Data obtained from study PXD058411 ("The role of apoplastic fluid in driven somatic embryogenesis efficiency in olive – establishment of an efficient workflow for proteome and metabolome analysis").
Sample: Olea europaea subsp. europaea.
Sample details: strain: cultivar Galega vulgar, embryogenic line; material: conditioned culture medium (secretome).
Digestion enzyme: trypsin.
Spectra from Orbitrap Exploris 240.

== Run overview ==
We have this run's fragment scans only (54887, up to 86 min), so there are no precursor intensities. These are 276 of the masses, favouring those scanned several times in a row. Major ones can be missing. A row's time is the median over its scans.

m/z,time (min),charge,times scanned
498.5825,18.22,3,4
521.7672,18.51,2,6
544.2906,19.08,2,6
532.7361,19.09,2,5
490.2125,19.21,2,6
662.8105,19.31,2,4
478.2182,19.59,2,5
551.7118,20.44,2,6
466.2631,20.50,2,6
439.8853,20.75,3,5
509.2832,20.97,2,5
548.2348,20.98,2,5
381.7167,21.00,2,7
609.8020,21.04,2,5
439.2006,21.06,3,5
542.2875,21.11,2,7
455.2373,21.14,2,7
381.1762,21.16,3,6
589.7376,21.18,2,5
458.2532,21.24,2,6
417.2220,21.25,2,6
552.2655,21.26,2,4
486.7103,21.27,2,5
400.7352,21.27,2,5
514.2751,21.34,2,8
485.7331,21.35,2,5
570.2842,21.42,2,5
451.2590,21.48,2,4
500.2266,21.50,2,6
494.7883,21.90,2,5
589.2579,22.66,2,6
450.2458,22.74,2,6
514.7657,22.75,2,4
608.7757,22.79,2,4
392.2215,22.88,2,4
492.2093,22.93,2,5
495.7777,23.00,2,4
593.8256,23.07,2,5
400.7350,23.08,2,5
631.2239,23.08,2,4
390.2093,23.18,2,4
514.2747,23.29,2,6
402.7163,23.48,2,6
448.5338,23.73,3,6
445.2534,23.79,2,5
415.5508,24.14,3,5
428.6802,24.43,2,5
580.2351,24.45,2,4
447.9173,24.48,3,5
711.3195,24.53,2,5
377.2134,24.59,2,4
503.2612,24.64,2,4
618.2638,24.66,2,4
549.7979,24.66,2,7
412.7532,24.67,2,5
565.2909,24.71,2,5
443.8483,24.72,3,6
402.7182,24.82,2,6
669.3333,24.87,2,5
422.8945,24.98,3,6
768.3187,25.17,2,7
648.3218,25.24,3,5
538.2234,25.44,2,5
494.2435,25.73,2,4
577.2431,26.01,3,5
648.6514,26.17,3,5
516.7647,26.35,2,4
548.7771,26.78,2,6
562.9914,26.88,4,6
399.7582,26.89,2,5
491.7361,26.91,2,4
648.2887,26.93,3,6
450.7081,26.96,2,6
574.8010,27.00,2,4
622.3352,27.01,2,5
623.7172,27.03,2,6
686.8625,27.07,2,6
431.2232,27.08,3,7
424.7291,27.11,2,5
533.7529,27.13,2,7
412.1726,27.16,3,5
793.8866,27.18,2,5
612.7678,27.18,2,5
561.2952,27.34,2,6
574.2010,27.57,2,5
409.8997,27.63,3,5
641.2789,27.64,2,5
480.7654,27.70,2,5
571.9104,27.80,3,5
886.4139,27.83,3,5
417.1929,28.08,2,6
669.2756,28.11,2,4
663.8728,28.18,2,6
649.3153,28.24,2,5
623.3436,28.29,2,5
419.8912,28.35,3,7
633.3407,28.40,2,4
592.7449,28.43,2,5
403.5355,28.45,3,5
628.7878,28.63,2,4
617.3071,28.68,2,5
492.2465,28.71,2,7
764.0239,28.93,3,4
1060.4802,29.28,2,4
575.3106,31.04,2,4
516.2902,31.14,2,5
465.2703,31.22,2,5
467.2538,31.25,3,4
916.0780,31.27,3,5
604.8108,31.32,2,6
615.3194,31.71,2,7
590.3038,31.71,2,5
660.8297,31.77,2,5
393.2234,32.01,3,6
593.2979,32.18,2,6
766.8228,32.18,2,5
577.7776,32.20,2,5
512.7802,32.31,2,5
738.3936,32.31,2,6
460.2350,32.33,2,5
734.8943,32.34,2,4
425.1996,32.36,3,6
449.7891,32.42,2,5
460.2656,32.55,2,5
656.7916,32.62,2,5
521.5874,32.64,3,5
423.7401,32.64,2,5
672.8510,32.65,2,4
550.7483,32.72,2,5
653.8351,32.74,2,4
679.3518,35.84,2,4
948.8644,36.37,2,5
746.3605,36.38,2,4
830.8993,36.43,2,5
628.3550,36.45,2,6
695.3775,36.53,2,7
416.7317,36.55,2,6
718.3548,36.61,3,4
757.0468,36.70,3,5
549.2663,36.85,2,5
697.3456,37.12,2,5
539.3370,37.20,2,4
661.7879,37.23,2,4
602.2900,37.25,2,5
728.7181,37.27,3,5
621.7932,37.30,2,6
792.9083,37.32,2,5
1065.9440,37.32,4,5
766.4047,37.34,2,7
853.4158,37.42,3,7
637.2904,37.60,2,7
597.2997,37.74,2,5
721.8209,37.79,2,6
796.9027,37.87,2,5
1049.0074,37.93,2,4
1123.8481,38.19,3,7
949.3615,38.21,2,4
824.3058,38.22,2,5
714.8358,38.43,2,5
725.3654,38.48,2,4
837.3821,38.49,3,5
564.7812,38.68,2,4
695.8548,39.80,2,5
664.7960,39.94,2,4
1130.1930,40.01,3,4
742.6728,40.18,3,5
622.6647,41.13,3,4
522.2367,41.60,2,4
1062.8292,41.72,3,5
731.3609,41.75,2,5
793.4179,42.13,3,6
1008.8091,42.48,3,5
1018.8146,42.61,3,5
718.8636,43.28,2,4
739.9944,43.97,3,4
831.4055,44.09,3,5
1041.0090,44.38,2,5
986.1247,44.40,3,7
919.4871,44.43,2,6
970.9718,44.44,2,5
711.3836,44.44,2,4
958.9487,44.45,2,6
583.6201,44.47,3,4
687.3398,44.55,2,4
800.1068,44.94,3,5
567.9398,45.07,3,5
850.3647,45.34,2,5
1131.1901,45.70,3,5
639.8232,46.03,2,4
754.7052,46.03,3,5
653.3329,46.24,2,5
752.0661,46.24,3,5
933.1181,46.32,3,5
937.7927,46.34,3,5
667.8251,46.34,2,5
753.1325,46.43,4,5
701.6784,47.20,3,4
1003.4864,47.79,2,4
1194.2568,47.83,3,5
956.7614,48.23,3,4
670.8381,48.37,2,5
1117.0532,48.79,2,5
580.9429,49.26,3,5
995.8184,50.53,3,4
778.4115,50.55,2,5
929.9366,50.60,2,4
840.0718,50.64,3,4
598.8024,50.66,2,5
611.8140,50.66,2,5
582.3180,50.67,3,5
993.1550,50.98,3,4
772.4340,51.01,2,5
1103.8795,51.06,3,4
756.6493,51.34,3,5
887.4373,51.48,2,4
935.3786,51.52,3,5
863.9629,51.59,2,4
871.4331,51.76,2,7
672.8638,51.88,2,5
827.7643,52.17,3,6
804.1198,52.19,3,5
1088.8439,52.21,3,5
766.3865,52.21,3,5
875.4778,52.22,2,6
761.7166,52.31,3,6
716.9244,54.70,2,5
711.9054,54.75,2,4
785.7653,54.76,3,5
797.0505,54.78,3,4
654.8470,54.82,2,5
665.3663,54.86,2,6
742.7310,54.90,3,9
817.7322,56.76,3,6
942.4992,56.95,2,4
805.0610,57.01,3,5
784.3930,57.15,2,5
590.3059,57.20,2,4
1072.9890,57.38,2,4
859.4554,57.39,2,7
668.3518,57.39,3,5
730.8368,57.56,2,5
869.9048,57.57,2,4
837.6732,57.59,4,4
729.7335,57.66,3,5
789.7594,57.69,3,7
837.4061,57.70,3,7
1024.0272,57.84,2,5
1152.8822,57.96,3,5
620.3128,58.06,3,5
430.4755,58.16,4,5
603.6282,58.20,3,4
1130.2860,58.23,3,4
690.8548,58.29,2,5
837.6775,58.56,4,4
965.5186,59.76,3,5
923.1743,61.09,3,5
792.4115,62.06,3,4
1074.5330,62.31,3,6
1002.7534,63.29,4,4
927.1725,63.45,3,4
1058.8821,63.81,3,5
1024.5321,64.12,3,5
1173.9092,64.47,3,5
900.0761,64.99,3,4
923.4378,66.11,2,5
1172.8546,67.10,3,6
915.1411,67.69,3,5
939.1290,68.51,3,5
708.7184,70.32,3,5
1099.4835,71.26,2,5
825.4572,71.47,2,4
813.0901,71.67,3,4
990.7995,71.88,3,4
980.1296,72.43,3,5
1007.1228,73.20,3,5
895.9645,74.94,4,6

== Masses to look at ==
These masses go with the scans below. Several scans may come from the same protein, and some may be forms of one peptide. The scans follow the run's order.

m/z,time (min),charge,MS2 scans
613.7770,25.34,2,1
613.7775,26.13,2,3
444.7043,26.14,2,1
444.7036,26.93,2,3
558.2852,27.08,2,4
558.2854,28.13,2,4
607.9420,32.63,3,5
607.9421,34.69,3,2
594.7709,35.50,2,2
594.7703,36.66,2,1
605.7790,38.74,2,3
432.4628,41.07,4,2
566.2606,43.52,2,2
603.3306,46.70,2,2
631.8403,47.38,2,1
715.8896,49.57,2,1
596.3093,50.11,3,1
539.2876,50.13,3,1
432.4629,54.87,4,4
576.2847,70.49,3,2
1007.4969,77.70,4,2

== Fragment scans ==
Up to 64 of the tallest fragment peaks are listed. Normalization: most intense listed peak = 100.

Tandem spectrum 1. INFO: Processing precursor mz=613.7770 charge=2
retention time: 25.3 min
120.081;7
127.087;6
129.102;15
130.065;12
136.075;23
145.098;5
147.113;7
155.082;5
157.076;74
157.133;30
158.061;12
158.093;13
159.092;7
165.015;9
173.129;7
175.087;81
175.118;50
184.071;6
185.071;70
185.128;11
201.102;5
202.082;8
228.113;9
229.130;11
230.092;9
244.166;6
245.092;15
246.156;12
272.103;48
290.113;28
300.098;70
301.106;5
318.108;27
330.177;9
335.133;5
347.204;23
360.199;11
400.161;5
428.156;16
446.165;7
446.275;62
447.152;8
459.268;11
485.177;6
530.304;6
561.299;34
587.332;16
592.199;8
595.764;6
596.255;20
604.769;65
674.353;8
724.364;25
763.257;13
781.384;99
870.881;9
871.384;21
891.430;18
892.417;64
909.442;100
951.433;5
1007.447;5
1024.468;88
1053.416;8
Best hit: W(+15.99)DQGYDVTAR
Probability correct: 0.90
Annotated peaks: 175.12 -> y1, 246.16 -> y2, 347.20 -> y3, 446.28 -> y4, 561.30 -> y5, 724.36 -> y6, 781.38 -> y7, 909.44 -> y8, 1024.47 -> y9, 318.11 -> b2, 446.17 -> b3, 158.09 -> y1-NH3, 229.13 -> y2-NH3, 330.18 -> y3-NH3, 891.43 -> y8-H2O, 892.42 -> y8-NH3, 1007.45 -> y9-NH3, 300.10 -> b2-H2O, 428.16 -> b3-H2O, 485.18 -> b4-H2O, 175.09 -> a1, 290.11 -> a2, 604.77 -> p-H2O++, 136.08 -> immonium Y, 159.09 -> immonium W

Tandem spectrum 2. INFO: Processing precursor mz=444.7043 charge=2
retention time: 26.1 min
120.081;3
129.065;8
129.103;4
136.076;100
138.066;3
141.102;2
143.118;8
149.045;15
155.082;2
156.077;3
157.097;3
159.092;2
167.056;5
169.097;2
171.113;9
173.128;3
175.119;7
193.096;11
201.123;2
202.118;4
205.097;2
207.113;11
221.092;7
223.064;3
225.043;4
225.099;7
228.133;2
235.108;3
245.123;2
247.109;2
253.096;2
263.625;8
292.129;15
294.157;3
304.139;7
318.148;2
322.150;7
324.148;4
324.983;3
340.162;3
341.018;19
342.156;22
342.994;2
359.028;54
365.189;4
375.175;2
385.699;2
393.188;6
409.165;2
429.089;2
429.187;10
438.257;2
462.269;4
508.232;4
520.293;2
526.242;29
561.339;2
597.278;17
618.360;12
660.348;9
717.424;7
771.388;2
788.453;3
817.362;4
Best hit: AGYAPSHW
Probability correct: 0.99
Annotated peaks: 205.10 -> y1, 342.16 -> y2, 429.19 -> y3, 526.24 -> y4, 263.63 -> y4++, 597.28 -> y5, 817.36 -> y7, 129.07 -> b2, 292.13 -> b3, 324.15 -> y2-H2O, 508.23 -> y4-H2O, 141.10 -> internal-AP-CO, 169.10 -> internal-AP, 193.10 -> internal-GY-CO, 207.11 -> internal-YA-CO, 221.09 -> internal-GY, 225.10 -> internal-SH, 235.11 -> internal-YA, 304.14 -> internal-PSH-H2O, 322.15 -> internal-PSH, 393.19 -> internal-APSH, 136.08 -> immonium Y, 159.09 -> immonium W

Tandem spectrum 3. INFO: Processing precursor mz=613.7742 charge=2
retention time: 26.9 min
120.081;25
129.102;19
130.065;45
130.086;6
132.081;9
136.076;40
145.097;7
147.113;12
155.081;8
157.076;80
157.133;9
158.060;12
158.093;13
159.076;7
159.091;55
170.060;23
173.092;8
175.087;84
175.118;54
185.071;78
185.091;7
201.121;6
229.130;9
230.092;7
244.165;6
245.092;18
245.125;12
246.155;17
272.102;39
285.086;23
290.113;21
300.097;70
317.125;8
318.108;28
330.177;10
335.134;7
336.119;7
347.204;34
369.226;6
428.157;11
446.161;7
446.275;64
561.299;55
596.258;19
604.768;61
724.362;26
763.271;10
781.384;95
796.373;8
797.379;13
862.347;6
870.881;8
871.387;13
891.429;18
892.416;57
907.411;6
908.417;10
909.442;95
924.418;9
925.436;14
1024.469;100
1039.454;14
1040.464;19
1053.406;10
Same precursor as scan 1, but 2 min later. Recurring here: that scan's y2, y3, y4, y5, y6, y7, y8 and y9.
Best hit: W(+15.99)DQGYDVTAR
Probability correct: 0.65
Annotated peaks: 175.12 -> y1, 246.16 -> y2, 347.20 -> y3, 446.28 -> y4, 561.30 -> y5, 724.36 -> y6, 781.38 -> y7, 909.44 -> y8, 1024.47 -> y9, 318.11 -> b2, 158.09 -> y1-NH3, 229.13 -> y2-NH3, 330.18 -> y3-NH3, 891.43 -> y8-H2O, 892.42 -> y8-NH3, 300.10 -> b2-H2O, 428.16 -> b3-H2O, 763.27 -> b6-H2O, 175.09 -> a1, 290.11 -> a2, 604.77 -> p-H2O++, 145.10 -> internal-TA-CO, 155.08 -> internal-TA-H2O, 173.09 -> internal-TA, 336.12 -> internal-GYD, 136.08 -> immonium Y, 159.09 -> immonium W

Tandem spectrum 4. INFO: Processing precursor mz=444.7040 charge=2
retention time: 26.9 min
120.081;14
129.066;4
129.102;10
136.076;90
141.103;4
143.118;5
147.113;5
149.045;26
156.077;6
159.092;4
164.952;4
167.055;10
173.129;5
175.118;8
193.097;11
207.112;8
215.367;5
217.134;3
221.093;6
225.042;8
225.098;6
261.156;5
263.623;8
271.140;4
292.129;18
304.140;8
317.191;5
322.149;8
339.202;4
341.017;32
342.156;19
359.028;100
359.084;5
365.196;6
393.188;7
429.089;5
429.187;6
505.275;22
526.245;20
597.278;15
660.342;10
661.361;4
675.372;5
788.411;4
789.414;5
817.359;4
Same precursor as scan 2. The peaks in common include scan 2's b2, b3, y2, y3, y4, y4++, y5 and y7.
Best hit: AGYAPSHW
Probability correct: 0.99
Annotated peaks: 342.16 -> y2, 429.19 -> y3, 526.25 -> y4, 263.62 -> y4++, 597.28 -> y5, 817.36 -> y7, 129.07 -> b2, 292.13 -> b3, 304.14 -> internal-PSH-H2O, 322.15 -> internal-PSH, 393.19 -> internal-APSH, 136.08 -> immonium Y, 159.09 -> immonium W

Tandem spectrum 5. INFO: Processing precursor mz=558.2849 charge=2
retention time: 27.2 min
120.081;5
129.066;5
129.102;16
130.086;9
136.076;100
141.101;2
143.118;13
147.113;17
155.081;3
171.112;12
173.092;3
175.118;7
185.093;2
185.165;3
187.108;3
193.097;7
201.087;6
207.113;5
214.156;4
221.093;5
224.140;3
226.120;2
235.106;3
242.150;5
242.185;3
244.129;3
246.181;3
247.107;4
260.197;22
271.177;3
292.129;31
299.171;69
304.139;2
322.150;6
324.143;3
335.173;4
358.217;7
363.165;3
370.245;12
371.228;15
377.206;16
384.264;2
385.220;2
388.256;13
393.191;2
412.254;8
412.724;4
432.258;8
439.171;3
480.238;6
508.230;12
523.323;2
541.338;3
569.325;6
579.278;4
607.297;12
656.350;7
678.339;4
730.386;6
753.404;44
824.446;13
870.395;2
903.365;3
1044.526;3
Against scan 2, this peptide measures about 227.16 Da heavier. The peaks in common include that scan's b2 and b3. Moved by the same mass, divided by the ion's charge: that scan's y1 to 432.26 (y3 here), y2 to 569.33 (y4 here), y3 to 656.35 (y5 here), y4 to 753.40 (y6 here), y4++ to 377.21 (y6++ here).
Best hit: AGYAPSHWVK
Probability correct: 0.99
Annotated peaks: 147.11 -> y1, 246.18 -> y2, 432.26 -> y3, 569.33 -> y4, 656.35 -> y5, 753.40 -> y6, 377.21 -> y6++, 824.45 -> y7, 412.72 -> y7++, 1044.53 -> y9, 129.07 -> b2, 292.13 -> b3, 363.17 -> b4, 870.40 -> b8, 129.10 -> y1-H2O, 130.09 -> y1-NH3, 335.17 -> a4, 185.09 -> internal-PS, 193.10 -> internal-GY-CO, 207.11 -> internal-YA-CO, 221.09 -> internal-GY, 235.11 -> internal-YA, 304.14 -> internal-PSH-H2O, 322.15 -> internal-PSH, 324.14 -> internal-HW, 393.19 -> internal-APSH, 508.23 -> internal-PSHW, 607.30 -> internal-PSHWV, 136.08 -> immonium Y

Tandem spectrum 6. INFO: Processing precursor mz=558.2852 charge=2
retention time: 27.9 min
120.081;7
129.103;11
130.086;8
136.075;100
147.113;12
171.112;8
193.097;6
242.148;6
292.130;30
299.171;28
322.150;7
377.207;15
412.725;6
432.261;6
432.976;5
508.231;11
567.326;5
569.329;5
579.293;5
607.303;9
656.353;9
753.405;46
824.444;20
The same precursor as scan 5. Recurring here: scan 5's b3, y1, y3, y5, y6, y6++, y7 and y7++.
Best hit: AGYAPSHWVK
Probability correct: 0.99
Annotated peaks: 147.11 -> y1, 432.26 -> y3, 656.35 -> y5, 753.41 -> y6, 377.21 -> y6++, 824.44 -> y7, 412.73 -> y7++, 292.13 -> b3, 129.10 -> y1-H2O, 130.09 -> y1-NH3, 322.15 -> internal-PSH, 508.23 -> internal-PSHW, 607.30 -> internal-PSHWV, 136.08 -> immonium Y

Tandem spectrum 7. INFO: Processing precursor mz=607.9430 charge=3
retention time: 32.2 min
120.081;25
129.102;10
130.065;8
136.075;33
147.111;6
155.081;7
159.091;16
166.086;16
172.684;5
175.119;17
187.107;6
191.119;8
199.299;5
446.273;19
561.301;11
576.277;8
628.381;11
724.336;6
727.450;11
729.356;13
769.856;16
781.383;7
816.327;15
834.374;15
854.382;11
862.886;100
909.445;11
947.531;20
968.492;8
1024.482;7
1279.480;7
Relative to scan 1, this peptide measures about 595.27 Da heavier. Recurring here: scan 1's y1, y4, y5, y7, y8 and y9.
Best hit: PGEGDRWDQGYDVTAR
Probability correct: 0.99
Annotated peaks: 175.12 -> y1, 446.27 -> y4, 561.30 -> y5, 781.38 -> y7, 909.45 -> y8, 1024.48 -> y9, 769.86 -> y13++, 834.37 -> y14++, 862.89 -> y15++, 155.08 -> b2, 854.38 -> y15-NH3++, 136.08 -> immonium Y, 159.09 -> immonium W

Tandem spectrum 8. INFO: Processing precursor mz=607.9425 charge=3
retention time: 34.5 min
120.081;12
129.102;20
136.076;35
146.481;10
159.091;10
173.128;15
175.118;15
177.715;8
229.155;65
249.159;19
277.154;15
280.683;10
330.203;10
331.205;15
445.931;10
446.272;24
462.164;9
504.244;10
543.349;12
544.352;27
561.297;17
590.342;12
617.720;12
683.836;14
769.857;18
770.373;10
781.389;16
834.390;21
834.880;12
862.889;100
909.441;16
The same precursor as scan 7, but 2 min later. The peaks in common include scan 7's y1, y4, y5, y7, y8, y13++, y14++ and y15++.
Best hit: PGEGDRWDQGYDVTAR
Probability correct: 0.99
Annotated peaks: 175.12 -> y1, 446.27 -> y4, 561.30 -> y5, 781.39 -> y7, 909.44 -> y8, 683.84 -> y11++, 769.86 -> y13++, 834.39 -> y14++, 862.89 -> y15++, 136.08 -> immonium Y, 159.09 -> immonium W

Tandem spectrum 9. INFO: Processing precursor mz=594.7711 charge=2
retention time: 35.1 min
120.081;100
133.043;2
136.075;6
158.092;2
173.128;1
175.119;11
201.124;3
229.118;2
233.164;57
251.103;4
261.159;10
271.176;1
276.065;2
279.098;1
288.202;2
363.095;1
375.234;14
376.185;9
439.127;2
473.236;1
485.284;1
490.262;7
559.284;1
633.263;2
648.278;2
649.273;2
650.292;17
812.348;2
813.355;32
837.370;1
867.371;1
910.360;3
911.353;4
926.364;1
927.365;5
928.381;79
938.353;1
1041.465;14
Best hit: FLDYC(+57.02)DSLR
Probability correct: 0.99
Annotated peaks: 175.12 -> y1, 288.20 -> y2, 375.23 -> y3, 490.26 -> y4, 650.29 -> y5, 813.36 -> y6, 928.38 -> y7, 1041.47 -> y8, 261.16 -> b2, 376.19 -> b3, 158.09 -> y1-NH3, 271.18 -> y2-NH3, 473.24 -> y4-NH3, 633.26 -> y5-NH3, 911.35 -> y7-NH3, 233.16 -> a2, 173.13 -> internal-SL-CO, 201.12 -> internal-SL, 229.12 -> internal-LD, 251.10 -> internal-DY-CO, 276.07 -> internal-C(+57.02)D, 279.10 -> internal-DY, 363.10 -> internal-C(+57.02)DS, 439.13 -> internal-DYC(+57.02), 120.08 -> immonium F, 133.04 -> immonium C(cam), 136.08 -> immonium Y

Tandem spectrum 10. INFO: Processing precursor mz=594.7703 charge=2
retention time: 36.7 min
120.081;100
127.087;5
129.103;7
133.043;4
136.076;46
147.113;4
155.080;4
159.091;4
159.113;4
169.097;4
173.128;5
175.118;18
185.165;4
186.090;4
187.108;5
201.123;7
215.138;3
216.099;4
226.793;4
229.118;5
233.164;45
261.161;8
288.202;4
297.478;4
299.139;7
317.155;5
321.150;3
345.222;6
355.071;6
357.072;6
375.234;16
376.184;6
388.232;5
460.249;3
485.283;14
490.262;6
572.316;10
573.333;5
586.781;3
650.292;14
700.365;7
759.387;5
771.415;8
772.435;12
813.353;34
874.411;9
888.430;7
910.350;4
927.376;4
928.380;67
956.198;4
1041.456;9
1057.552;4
The same precursor as scan 9, but 2 min later. Recurring here: that scan's y1, y2, y3, y4, y5, y6, y7 and y8.
Best hit: FLDYC(+57.02)DSLR
Probability correct: 0.99
Annotated peaks: 175.12 -> y1, 288.20 -> y2, 375.23 -> y3, 490.26 -> y4, 650.29 -> y5, 813.35 -> y6, 928.38 -> y7, 1041.46 -> y8, 261.16 -> b2, 376.18 -> b3, 233.16 -> a2, 173.13 -> internal-SL-CO, 201.12 -> internal-SL, 229.12 -> internal-LD, 120.08 -> immonium F, 133.04 -> immonium C(cam), 136.08 -> immonium Y

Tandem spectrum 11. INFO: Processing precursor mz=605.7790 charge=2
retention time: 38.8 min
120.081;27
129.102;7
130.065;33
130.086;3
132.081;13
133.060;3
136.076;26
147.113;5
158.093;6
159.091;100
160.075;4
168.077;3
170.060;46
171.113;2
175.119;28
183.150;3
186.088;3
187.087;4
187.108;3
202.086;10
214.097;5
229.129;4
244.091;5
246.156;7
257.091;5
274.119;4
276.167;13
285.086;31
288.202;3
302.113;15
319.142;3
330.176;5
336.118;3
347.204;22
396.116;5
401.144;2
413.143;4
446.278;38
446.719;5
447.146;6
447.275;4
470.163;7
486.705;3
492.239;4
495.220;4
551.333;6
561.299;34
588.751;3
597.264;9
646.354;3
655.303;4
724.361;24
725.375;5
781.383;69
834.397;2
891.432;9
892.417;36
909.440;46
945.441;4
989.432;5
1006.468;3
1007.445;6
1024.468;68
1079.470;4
Against scan 1, the neutral mass is about 16.00 Da lighter. The peaks in common include scan 1's y1, y2, y3, y5, y6, y7, y8 and y9. Shifted by that mass: that scan's b2 to 302.11.
Best hit: WDQGYDVTAR
Probability correct: 0.99
Annotated peaks: 175.12 -> y1, 246.16 -> y2, 347.20 -> y3, 561.30 -> y5, 724.36 -> y6, 781.38 -> y7, 909.44 -> y8, 1024.47 -> y9, 302.11 -> b2, 158.09 -> y1-NH3, 229.13 -> y2-NH3, 330.18 -> y3-NH3, 891.43 -> y8-H2O, 892.42 -> y8-NH3, 1007.45 -> y9-NH3, 413.14 -> b3-NH3, 470.16 -> b4-NH3, 274.12 -> a2, 597.26 -> p-NH3++, 186.09 -> internal-QG, 244.09 -> internal-DQ, 336.12 -> internal-GYD, 136.08 -> immonium Y, 159.09 -> immonium W

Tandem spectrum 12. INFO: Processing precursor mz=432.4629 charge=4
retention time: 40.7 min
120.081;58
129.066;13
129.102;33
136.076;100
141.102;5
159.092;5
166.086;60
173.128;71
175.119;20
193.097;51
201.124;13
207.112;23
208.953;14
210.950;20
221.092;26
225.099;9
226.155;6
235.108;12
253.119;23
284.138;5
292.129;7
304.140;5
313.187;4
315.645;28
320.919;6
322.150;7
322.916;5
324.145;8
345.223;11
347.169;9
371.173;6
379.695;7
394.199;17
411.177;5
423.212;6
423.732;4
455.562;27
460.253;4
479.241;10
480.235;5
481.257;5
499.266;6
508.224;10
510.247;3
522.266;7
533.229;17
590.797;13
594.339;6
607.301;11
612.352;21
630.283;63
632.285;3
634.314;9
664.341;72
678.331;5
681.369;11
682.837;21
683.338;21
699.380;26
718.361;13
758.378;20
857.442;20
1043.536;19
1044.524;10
Compared with scan 6, the neutral mass is about 611.27 Da heavier. Shared peaks include scan 6's b3. Shifted by that mass, divided by the ion's charge: scan 6's y1 to 758.38 (y7 here), y3 to 1043.54 (y9 here), y6++ to 682.84 (y12++ here), y7++ to 718.36 (y13++ here).
Best hit: AGYAPSHWVKPGEGDR
Probability correct: 0.99
Annotated peaks: 175.12 -> y1, 347.17 -> y3, 533.23 -> y5, 630.28 -> y6, 315.65 -> y6++, 758.38 -> y7, 379.70 -> y7++, 857.44 -> y8, 1043.54 -> y9, 522.27 -> y9++, 590.80 -> y10++, 394.20 -> y10+++, 634.31 -> y11++, 423.21 -> y11+++, 682.84 -> y12++, 455.56 -> y12+++, 718.36 -> y13++, 479.24 -> y13+++, 129.07 -> b2, 292.13 -> b3, 304.14 -> internal-PSH-H2O, 322.15 -> internal-PSH, 411.18 -> internal-SHW, 510.25 -> internal-SHWV, 607.30 -> internal-PSHWV, 136.08 -> immonium Y, 159.09 -> immonium W, 683.34 -> y12++ isotope

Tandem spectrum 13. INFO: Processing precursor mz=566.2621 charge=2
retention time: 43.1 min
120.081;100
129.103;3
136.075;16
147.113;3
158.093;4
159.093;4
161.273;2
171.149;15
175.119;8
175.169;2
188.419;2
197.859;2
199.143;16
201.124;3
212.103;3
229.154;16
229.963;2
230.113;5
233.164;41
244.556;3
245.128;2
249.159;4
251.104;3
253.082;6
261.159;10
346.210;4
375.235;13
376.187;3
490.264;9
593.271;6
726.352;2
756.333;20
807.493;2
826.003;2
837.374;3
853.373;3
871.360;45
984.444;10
Relative to scan 10, the neutral mass is about 57.02 Da lighter. Recurring here: scan 10's b2, b3, y1, y3 and y4. Moved by the same mass: that scan's y5 to 593.27, y6 to 756.33, y7 to 871.36, y8 to 984.44.
Best hit: FLDYCDSLR
Probability correct: 0.99
Annotated peaks: 175.12 -> y1, 375.24 -> y3, 490.26 -> y4, 593.27 -> y5, 756.33 -> y6, 871.36 -> y7, 984.44 -> y8, 261.16 -> b2, 376.19 -> b3, 158.09 -> y1-NH3, 233.16 -> a2, 201.12 -> internal-SL, 120.08 -> immonium F, 136.08 -> immonium Y

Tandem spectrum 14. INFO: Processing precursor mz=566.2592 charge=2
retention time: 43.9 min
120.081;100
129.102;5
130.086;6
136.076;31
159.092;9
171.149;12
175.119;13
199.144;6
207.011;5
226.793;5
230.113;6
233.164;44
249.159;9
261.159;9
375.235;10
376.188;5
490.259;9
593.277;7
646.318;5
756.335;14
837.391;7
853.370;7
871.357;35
Same precursor as scan 13. The peaks in common include that scan's b2, b3, y1, y3, y4, y5, y6 and y7.
Best hit: FLDYCDSLR
Probability correct: 0.99
Annotated peaks: 175.12 -> y1, 375.24 -> y3, 490.26 -> y4, 593.28 -> y5, 756.34 -> y6, 871.36 -> y7, 261.16 -> b2, 376.19 -> b3, 233.16 -> a2, 120.08 -> immonium F, 136.08 -> immonium Y

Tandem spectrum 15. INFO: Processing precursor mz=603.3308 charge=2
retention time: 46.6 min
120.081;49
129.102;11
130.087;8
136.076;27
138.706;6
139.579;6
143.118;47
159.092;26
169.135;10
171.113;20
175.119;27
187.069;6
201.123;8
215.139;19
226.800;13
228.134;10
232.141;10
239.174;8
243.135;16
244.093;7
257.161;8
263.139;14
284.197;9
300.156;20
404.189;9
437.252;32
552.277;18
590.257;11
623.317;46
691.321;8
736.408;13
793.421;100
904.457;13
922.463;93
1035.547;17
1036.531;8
Best hit: GLIEGIADYVR
Probability correct: 0.99
Annotated peaks: 175.12 -> y1, 437.25 -> y3, 552.28 -> y4, 623.32 -> y5, 793.42 -> y7, 922.46 -> y8, 1035.55 -> y9, 171.11 -> b2, 284.20 -> b3, 257.16 -> y2-NH3, 904.46 -> y8-H2O, 143.12 -> a2, 215.14 -> internal-IE-CO, 243.14 -> internal-IE, 263.14 -> internal-YV, 300.16 -> internal-IEG, 136.08 -> immonium Y

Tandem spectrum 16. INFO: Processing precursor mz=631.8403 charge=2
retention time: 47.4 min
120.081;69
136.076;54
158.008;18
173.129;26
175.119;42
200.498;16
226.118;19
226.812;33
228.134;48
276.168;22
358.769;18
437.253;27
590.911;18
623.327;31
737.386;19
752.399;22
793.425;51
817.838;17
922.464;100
Compared with scan 15, this peptide measures about 57.02 Da heavier. The peaks in common include scan 15's y1, y3, y7 and y8. Shifted by that mass: that scan's b2 to 228.13 (b3 here).
Best hit: GGLIEGIADYVR
Probability correct: 0.99
Annotated peaks: 175.12 -> y1, 437.25 -> y3, 793.43 -> y7, 922.46 -> y8, 228.13 -> b3, 136.08 -> immonium Y

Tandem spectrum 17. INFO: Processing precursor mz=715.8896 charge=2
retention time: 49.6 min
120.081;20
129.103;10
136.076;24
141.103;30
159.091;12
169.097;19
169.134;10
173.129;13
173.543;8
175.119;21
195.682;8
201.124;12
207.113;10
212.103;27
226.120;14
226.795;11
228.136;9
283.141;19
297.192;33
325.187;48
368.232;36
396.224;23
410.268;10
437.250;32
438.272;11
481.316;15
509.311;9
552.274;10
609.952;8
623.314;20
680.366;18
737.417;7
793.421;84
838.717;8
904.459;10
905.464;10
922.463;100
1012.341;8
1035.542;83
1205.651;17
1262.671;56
Against scan 16, the neutral mass is about 168.10 Da heavier. The peaks in common include scan 16's y1, y3, y7 and y8. Shifted by that mass: scan 16's b3 to 396.22 (b5 here).
Best hit: APGGLIEGIADYVR
Probability correct: 0.99
Annotated peaks: 175.12 -> y1, 437.25 -> y3, 552.27 -> y4, 623.31 -> y5, 793.42 -> y7, 922.46 -> y8, 1035.54 -> y9, 1205.65 -> y11, 1262.67 -> y12, 680.37 -> y13++, 169.10 -> b2, 226.12 -> b3, 283.14 -> b4, 396.22 -> b5, 509.31 -> b6, 904.46 -> y8-H2O, 141.10 -> a2, 368.23 -> a5, 481.32 -> a6, 212.10 -> internal-PGG, 228.14 -> internal-GGL, 325.19 -> internal-PGGL, 438.27 -> internal-PGGLI, 136.08 -> immonium Y, 905.46 -> y8-H2O isotope

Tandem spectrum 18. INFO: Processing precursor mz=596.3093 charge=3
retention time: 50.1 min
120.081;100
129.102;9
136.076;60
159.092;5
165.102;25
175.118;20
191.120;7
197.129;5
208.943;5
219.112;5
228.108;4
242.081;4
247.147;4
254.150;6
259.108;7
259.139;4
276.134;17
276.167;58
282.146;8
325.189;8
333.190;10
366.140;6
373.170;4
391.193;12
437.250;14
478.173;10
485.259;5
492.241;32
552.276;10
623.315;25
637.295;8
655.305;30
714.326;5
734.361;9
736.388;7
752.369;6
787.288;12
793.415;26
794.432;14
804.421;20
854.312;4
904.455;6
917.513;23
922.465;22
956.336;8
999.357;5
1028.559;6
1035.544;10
Compared with scan 17, the neutral mass is about 356.14 Da heavier. Recurring here: scan 17's y1, y3, y4, y5, y7, y8 and y9. Moved by the same mass: that scan's b5 to 752.37 (b9 here).
Best hit: GNGQAPGGLIEGIADYVR
Probability correct: 0.90
Annotated peaks: 175.12 -> y1, 437.25 -> y3, 552.28 -> y4, 623.32 -> y5, 736.39 -> y6, 793.42 -> y7, 922.47 -> y8, 1035.54 -> y9, 752.37 -> b9, 904.46 -> y8-H2O, 734.36 -> b9-H2O, 325.19 -> internal-PGGL, 136.08 -> immonium Y

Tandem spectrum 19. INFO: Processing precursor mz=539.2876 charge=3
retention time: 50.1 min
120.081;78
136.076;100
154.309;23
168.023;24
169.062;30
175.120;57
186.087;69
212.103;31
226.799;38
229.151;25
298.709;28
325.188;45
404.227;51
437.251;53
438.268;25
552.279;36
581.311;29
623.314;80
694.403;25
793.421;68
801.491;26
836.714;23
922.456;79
Relative to scan 18, this peptide measures about 171.07 Da lighter. The peaks in common include scan 18's y1, y3, y4, y5, y7 and y8.
Best hit: GQAPGGLIEGIADYVR
Probability correct: 0.99
Annotated peaks: 175.12 -> y1, 437.25 -> y3, 552.28 -> y4, 623.31 -> y5, 793.42 -> y7, 922.46 -> y8, 186.09 -> b2, 169.06 -> b2-NH3, 212.10 -> internal-PGG, 325.19 -> internal-PGGL, 438.27 -> internal-PGGLI, 136.08 -> immonium Y

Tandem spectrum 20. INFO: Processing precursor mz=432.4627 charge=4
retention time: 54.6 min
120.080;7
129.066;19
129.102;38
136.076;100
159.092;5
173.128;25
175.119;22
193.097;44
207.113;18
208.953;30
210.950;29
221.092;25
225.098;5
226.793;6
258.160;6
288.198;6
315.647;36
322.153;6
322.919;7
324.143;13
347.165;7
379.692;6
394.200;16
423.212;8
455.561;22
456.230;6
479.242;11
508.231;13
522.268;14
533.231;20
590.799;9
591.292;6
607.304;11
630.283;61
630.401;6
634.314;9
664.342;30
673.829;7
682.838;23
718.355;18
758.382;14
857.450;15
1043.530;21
Same precursor as scan 12, but 14 min later. Recurring here: scan 12's y10++, y10+++, y11++, y11+++, y12++, y12+++, y13++ and y13+++.
Best hit: AGYAPSHWVKPGEGDR
Probability correct: 0.99
Annotated peaks: 175.12 -> y1, 347.17 -> y3, 533.23 -> y5, 630.28 -> y6, 315.65 -> y6++, 758.38 -> y7, 379.69 -> y7++, 857.45 -> y8, 1043.53 -> y9, 522.27 -> y9++, 590.80 -> y10++, 394.20 -> y10+++, 634.31 -> y11++, 423.21 -> y11+++, 682.84 -> y12++, 455.56 -> y12+++, 718.36 -> y13++, 479.24 -> y13+++, 129.07 -> b2, 673.83 -> y12-H2O++, 193.10 -> internal-GY-CO, 221.09 -> internal-GY, 225.10 -> internal-SH, 322.15 -> internal-PSH, 324.14 -> internal-HW, 508.23 -> internal-PSHW, 607.30 -> internal-PSHWV, 136.08 -> immonium Y, 159.09 -> immonium W

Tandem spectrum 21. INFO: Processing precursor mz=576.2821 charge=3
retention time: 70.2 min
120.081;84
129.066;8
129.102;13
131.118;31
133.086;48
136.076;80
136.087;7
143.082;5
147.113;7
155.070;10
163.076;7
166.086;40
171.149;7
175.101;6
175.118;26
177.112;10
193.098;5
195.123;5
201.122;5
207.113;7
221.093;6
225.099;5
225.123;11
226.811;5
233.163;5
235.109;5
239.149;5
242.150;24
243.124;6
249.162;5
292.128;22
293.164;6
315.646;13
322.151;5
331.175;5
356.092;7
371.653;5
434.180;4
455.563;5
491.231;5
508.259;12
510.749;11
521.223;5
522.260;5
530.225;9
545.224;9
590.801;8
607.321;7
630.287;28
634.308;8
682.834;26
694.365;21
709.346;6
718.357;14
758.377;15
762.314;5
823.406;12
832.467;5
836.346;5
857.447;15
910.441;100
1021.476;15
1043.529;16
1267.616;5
Same neutral mass as scan 12, at another charge, but 30 min later. Recurring here: scan 12's y7, y8, y9, y9++, y10++, y11++, y12++ and y13++.
Best hit: AGYAPSHWVKPGEGDR
Probability correct: 0.99
Annotated peaks: 175.12 -> y1, 630.29 -> y6, 315.65 -> y6++, 758.38 -> y7, 857.45 -> y8, 1043.53 -> y9, 522.26 -> y9++, 590.80 -> y10++, 1267.62 -> y11, 634.31 -> y11++, 682.83 -> y12++, 718.36 -> y13++, 129.07 -> b2, 292.13 -> b3, 709.35 -> y13-H2O++, 322.15 -> internal-PSH, 136.08 -> immonium Y

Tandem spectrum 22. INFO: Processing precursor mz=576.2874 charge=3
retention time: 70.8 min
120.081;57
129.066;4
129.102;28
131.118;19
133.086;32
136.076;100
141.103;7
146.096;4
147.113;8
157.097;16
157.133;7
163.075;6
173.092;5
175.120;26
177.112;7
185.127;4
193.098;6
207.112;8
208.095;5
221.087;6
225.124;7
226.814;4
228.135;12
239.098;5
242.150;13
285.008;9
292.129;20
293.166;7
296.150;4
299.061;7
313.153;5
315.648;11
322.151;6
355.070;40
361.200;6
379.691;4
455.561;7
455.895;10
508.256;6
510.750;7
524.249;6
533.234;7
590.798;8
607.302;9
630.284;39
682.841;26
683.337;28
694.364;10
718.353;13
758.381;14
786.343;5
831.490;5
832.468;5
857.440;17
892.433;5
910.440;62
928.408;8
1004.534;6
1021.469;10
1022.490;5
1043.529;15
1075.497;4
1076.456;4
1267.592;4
Same precursor as scan 21. Shared peaks include that scan's y6, y6++, y7, y8, y9, y10++, y12++ and y13++.
Best hit: AGYAPSHWVKPGEGDR
Probability correct: 0.90
Annotated peaks: 175.12 -> y1, 533.23 -> y5, 630.28 -> y6, 315.65 -> y6++, 758.38 -> y7, 379.69 -> y7++, 857.44 -> y8, 1043.53 -> y9, 590.80 -> y10++, 682.84 -> y12++, 718.35 -> y13++, 129.07 -> b2, 292.13 -> b3, 322.15 -> internal-PSH, 607.30 -> internal-PSHWV, 136.08 -> immonium Y, 683.34 -> y12++ isotope

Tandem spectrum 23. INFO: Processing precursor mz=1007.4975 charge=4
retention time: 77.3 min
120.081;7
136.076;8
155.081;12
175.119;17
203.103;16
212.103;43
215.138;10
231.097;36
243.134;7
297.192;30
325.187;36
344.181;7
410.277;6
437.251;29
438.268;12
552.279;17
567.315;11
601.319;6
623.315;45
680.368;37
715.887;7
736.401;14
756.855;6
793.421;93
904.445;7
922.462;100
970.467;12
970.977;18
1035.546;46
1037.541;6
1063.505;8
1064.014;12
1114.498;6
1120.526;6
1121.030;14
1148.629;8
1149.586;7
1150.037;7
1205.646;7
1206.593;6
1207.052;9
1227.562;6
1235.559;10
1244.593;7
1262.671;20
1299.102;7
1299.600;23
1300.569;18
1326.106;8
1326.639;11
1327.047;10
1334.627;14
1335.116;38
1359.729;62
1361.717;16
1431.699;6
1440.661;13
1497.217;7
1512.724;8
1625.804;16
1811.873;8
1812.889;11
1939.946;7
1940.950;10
Relative to scan 18, the neutral mass is about 2240.05 Da heavier. Shared peaks include that scan's y1, y3, y4, y5, y6, y7, y8 and y9.
Best hit: TEITGVLYHEMTHIWQWN(+0.98)GNGQAPGGLIEGIADYVR
Probability correct: 0.75
Runners-up: TEITGVLYHEMTHIWQWNGN(+0.98)GQAPGGLIEGIADYVR (0.20)
The site of the modification is ambiguous.
Annotated peaks for the first candidate: 175.12 -> y1, 437.25 -> y3, 552.28 -> y4, 623.32 -> y5, 736.40 -> y6, 793.42 -> y7, 922.46 -> y8, 1035.55 -> y9, 1148.63 -> y10, 1205.65 -> y11, 1262.67 -> y12, 1359.73 -> y13, 680.37 -> y13++, 715.89 -> y14++, 1326.64 -> y24++, 231.10 -> b2, 344.18 -> b3, 601.32 -> b6, 1512.72 -> b13, 756.86 -> b13++, 1625.80 -> b14, 1811.87 -> b15, 1939.95 -> b16, 970.47 -> b16++, 1063.51 -> b17++, 1121.03 -> b18++, 1299.10 -> b22++, 1334.63 -> b23++, 904.45 -> y8-H2O, 1326.11 -> b23-NH3++, 203.10 -> a2, 155.08 -> internal-PG, 212.10 -> internal-PGG, 215.14 -> internal-IT, 243.13 -> internal-EI, 325.19 -> internal-PGGL, 438.27 -> internal-PGGLI, 567.32 -> internal-PGGLIE, 136.08 -> immonium Y, 970.98 -> b16++ isotope, 1064.01 -> b17++ isotope, 1812.89 -> b15 isotope, 1940.95 -> b16 isotope

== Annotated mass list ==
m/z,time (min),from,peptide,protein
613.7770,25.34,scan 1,W(+15.99)DQGYDVTAR,PRp27-like protein (I6ZPI0)
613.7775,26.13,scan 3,W(+15.99)DQGYDVTAR (uncertain),"PRp27-like protein (I6ZPI0), if the peptide is right"
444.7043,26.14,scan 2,AGYAPSHW,PRp27-like protein (I6ZPI0)
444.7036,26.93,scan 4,AGYAPSHW,PRp27-like protein (I6ZPI0)
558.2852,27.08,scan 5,AGYAPSHWVK,PRp27-like protein (I6ZPI0)
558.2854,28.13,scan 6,AGYAPSHWVK,PRp27-like protein (I6ZPI0)
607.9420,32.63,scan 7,PGEGDRWDQGYDVTAR,PRp27-like protein (I6ZPI0)
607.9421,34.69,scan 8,PGEGDRWDQGYDVTAR,PRp27-like protein (I6ZPI0)
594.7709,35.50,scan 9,FLDYC(+57.02)DSLR,PRp27-like protein (I6ZPI0)
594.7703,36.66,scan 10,FLDYC(+57.02)DSLR,PRp27-like protein (I6ZPI0)
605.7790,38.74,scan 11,WDQGYDVTAR,PRp27-like protein (I6ZPI0)
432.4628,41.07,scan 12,AGYAPSHWVKPGEGDR,PRp27-like protein (I6ZPI0)
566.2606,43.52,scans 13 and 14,FLDYCDSLR,PRp27-like protein (I6ZPI0)
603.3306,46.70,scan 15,GLIEGIADYVR,PRp27-like protein (I6ZPI0)
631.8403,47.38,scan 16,GGLIEGIADYVR,PRp27-like protein (I6ZPI0)
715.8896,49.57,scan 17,APGGLIEGIADYVR,PRp27-like protein (I6ZPI0)
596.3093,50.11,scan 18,GNGQAPGGLIEGIADYVR,PRp27-like protein (I6ZPI0)
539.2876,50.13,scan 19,GQAPGGLIEGIADYVR,PRp27-like protein (I6ZPI0)
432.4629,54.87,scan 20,AGYAPSHWVKPGEGDR,PRp27-like protein (I6ZPI0)
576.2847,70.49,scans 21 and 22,AGYAPSHWVKPGEGDR,PRp27-like protein (I6ZPI0)
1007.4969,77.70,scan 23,TEITGVLYHEMTHIWQWN(+0.98)GNGQAPGGLIEGIADYVR (site uncertain),PRp27-like protein (I6ZPI0)

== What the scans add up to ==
- Scans 1, 2, 4, 5, 6, 7, 8, 9, 10, 11, 12, 13, 14, 15, 16, 17, 18, 19, 20, 21, 22 and 23: 12 peptides of PRp27-like protein (OLEA9_A082513, I6ZPI0). These scans cover residues 116-151 and 154-188 of its 229 residues. Scan 3 may belong here too.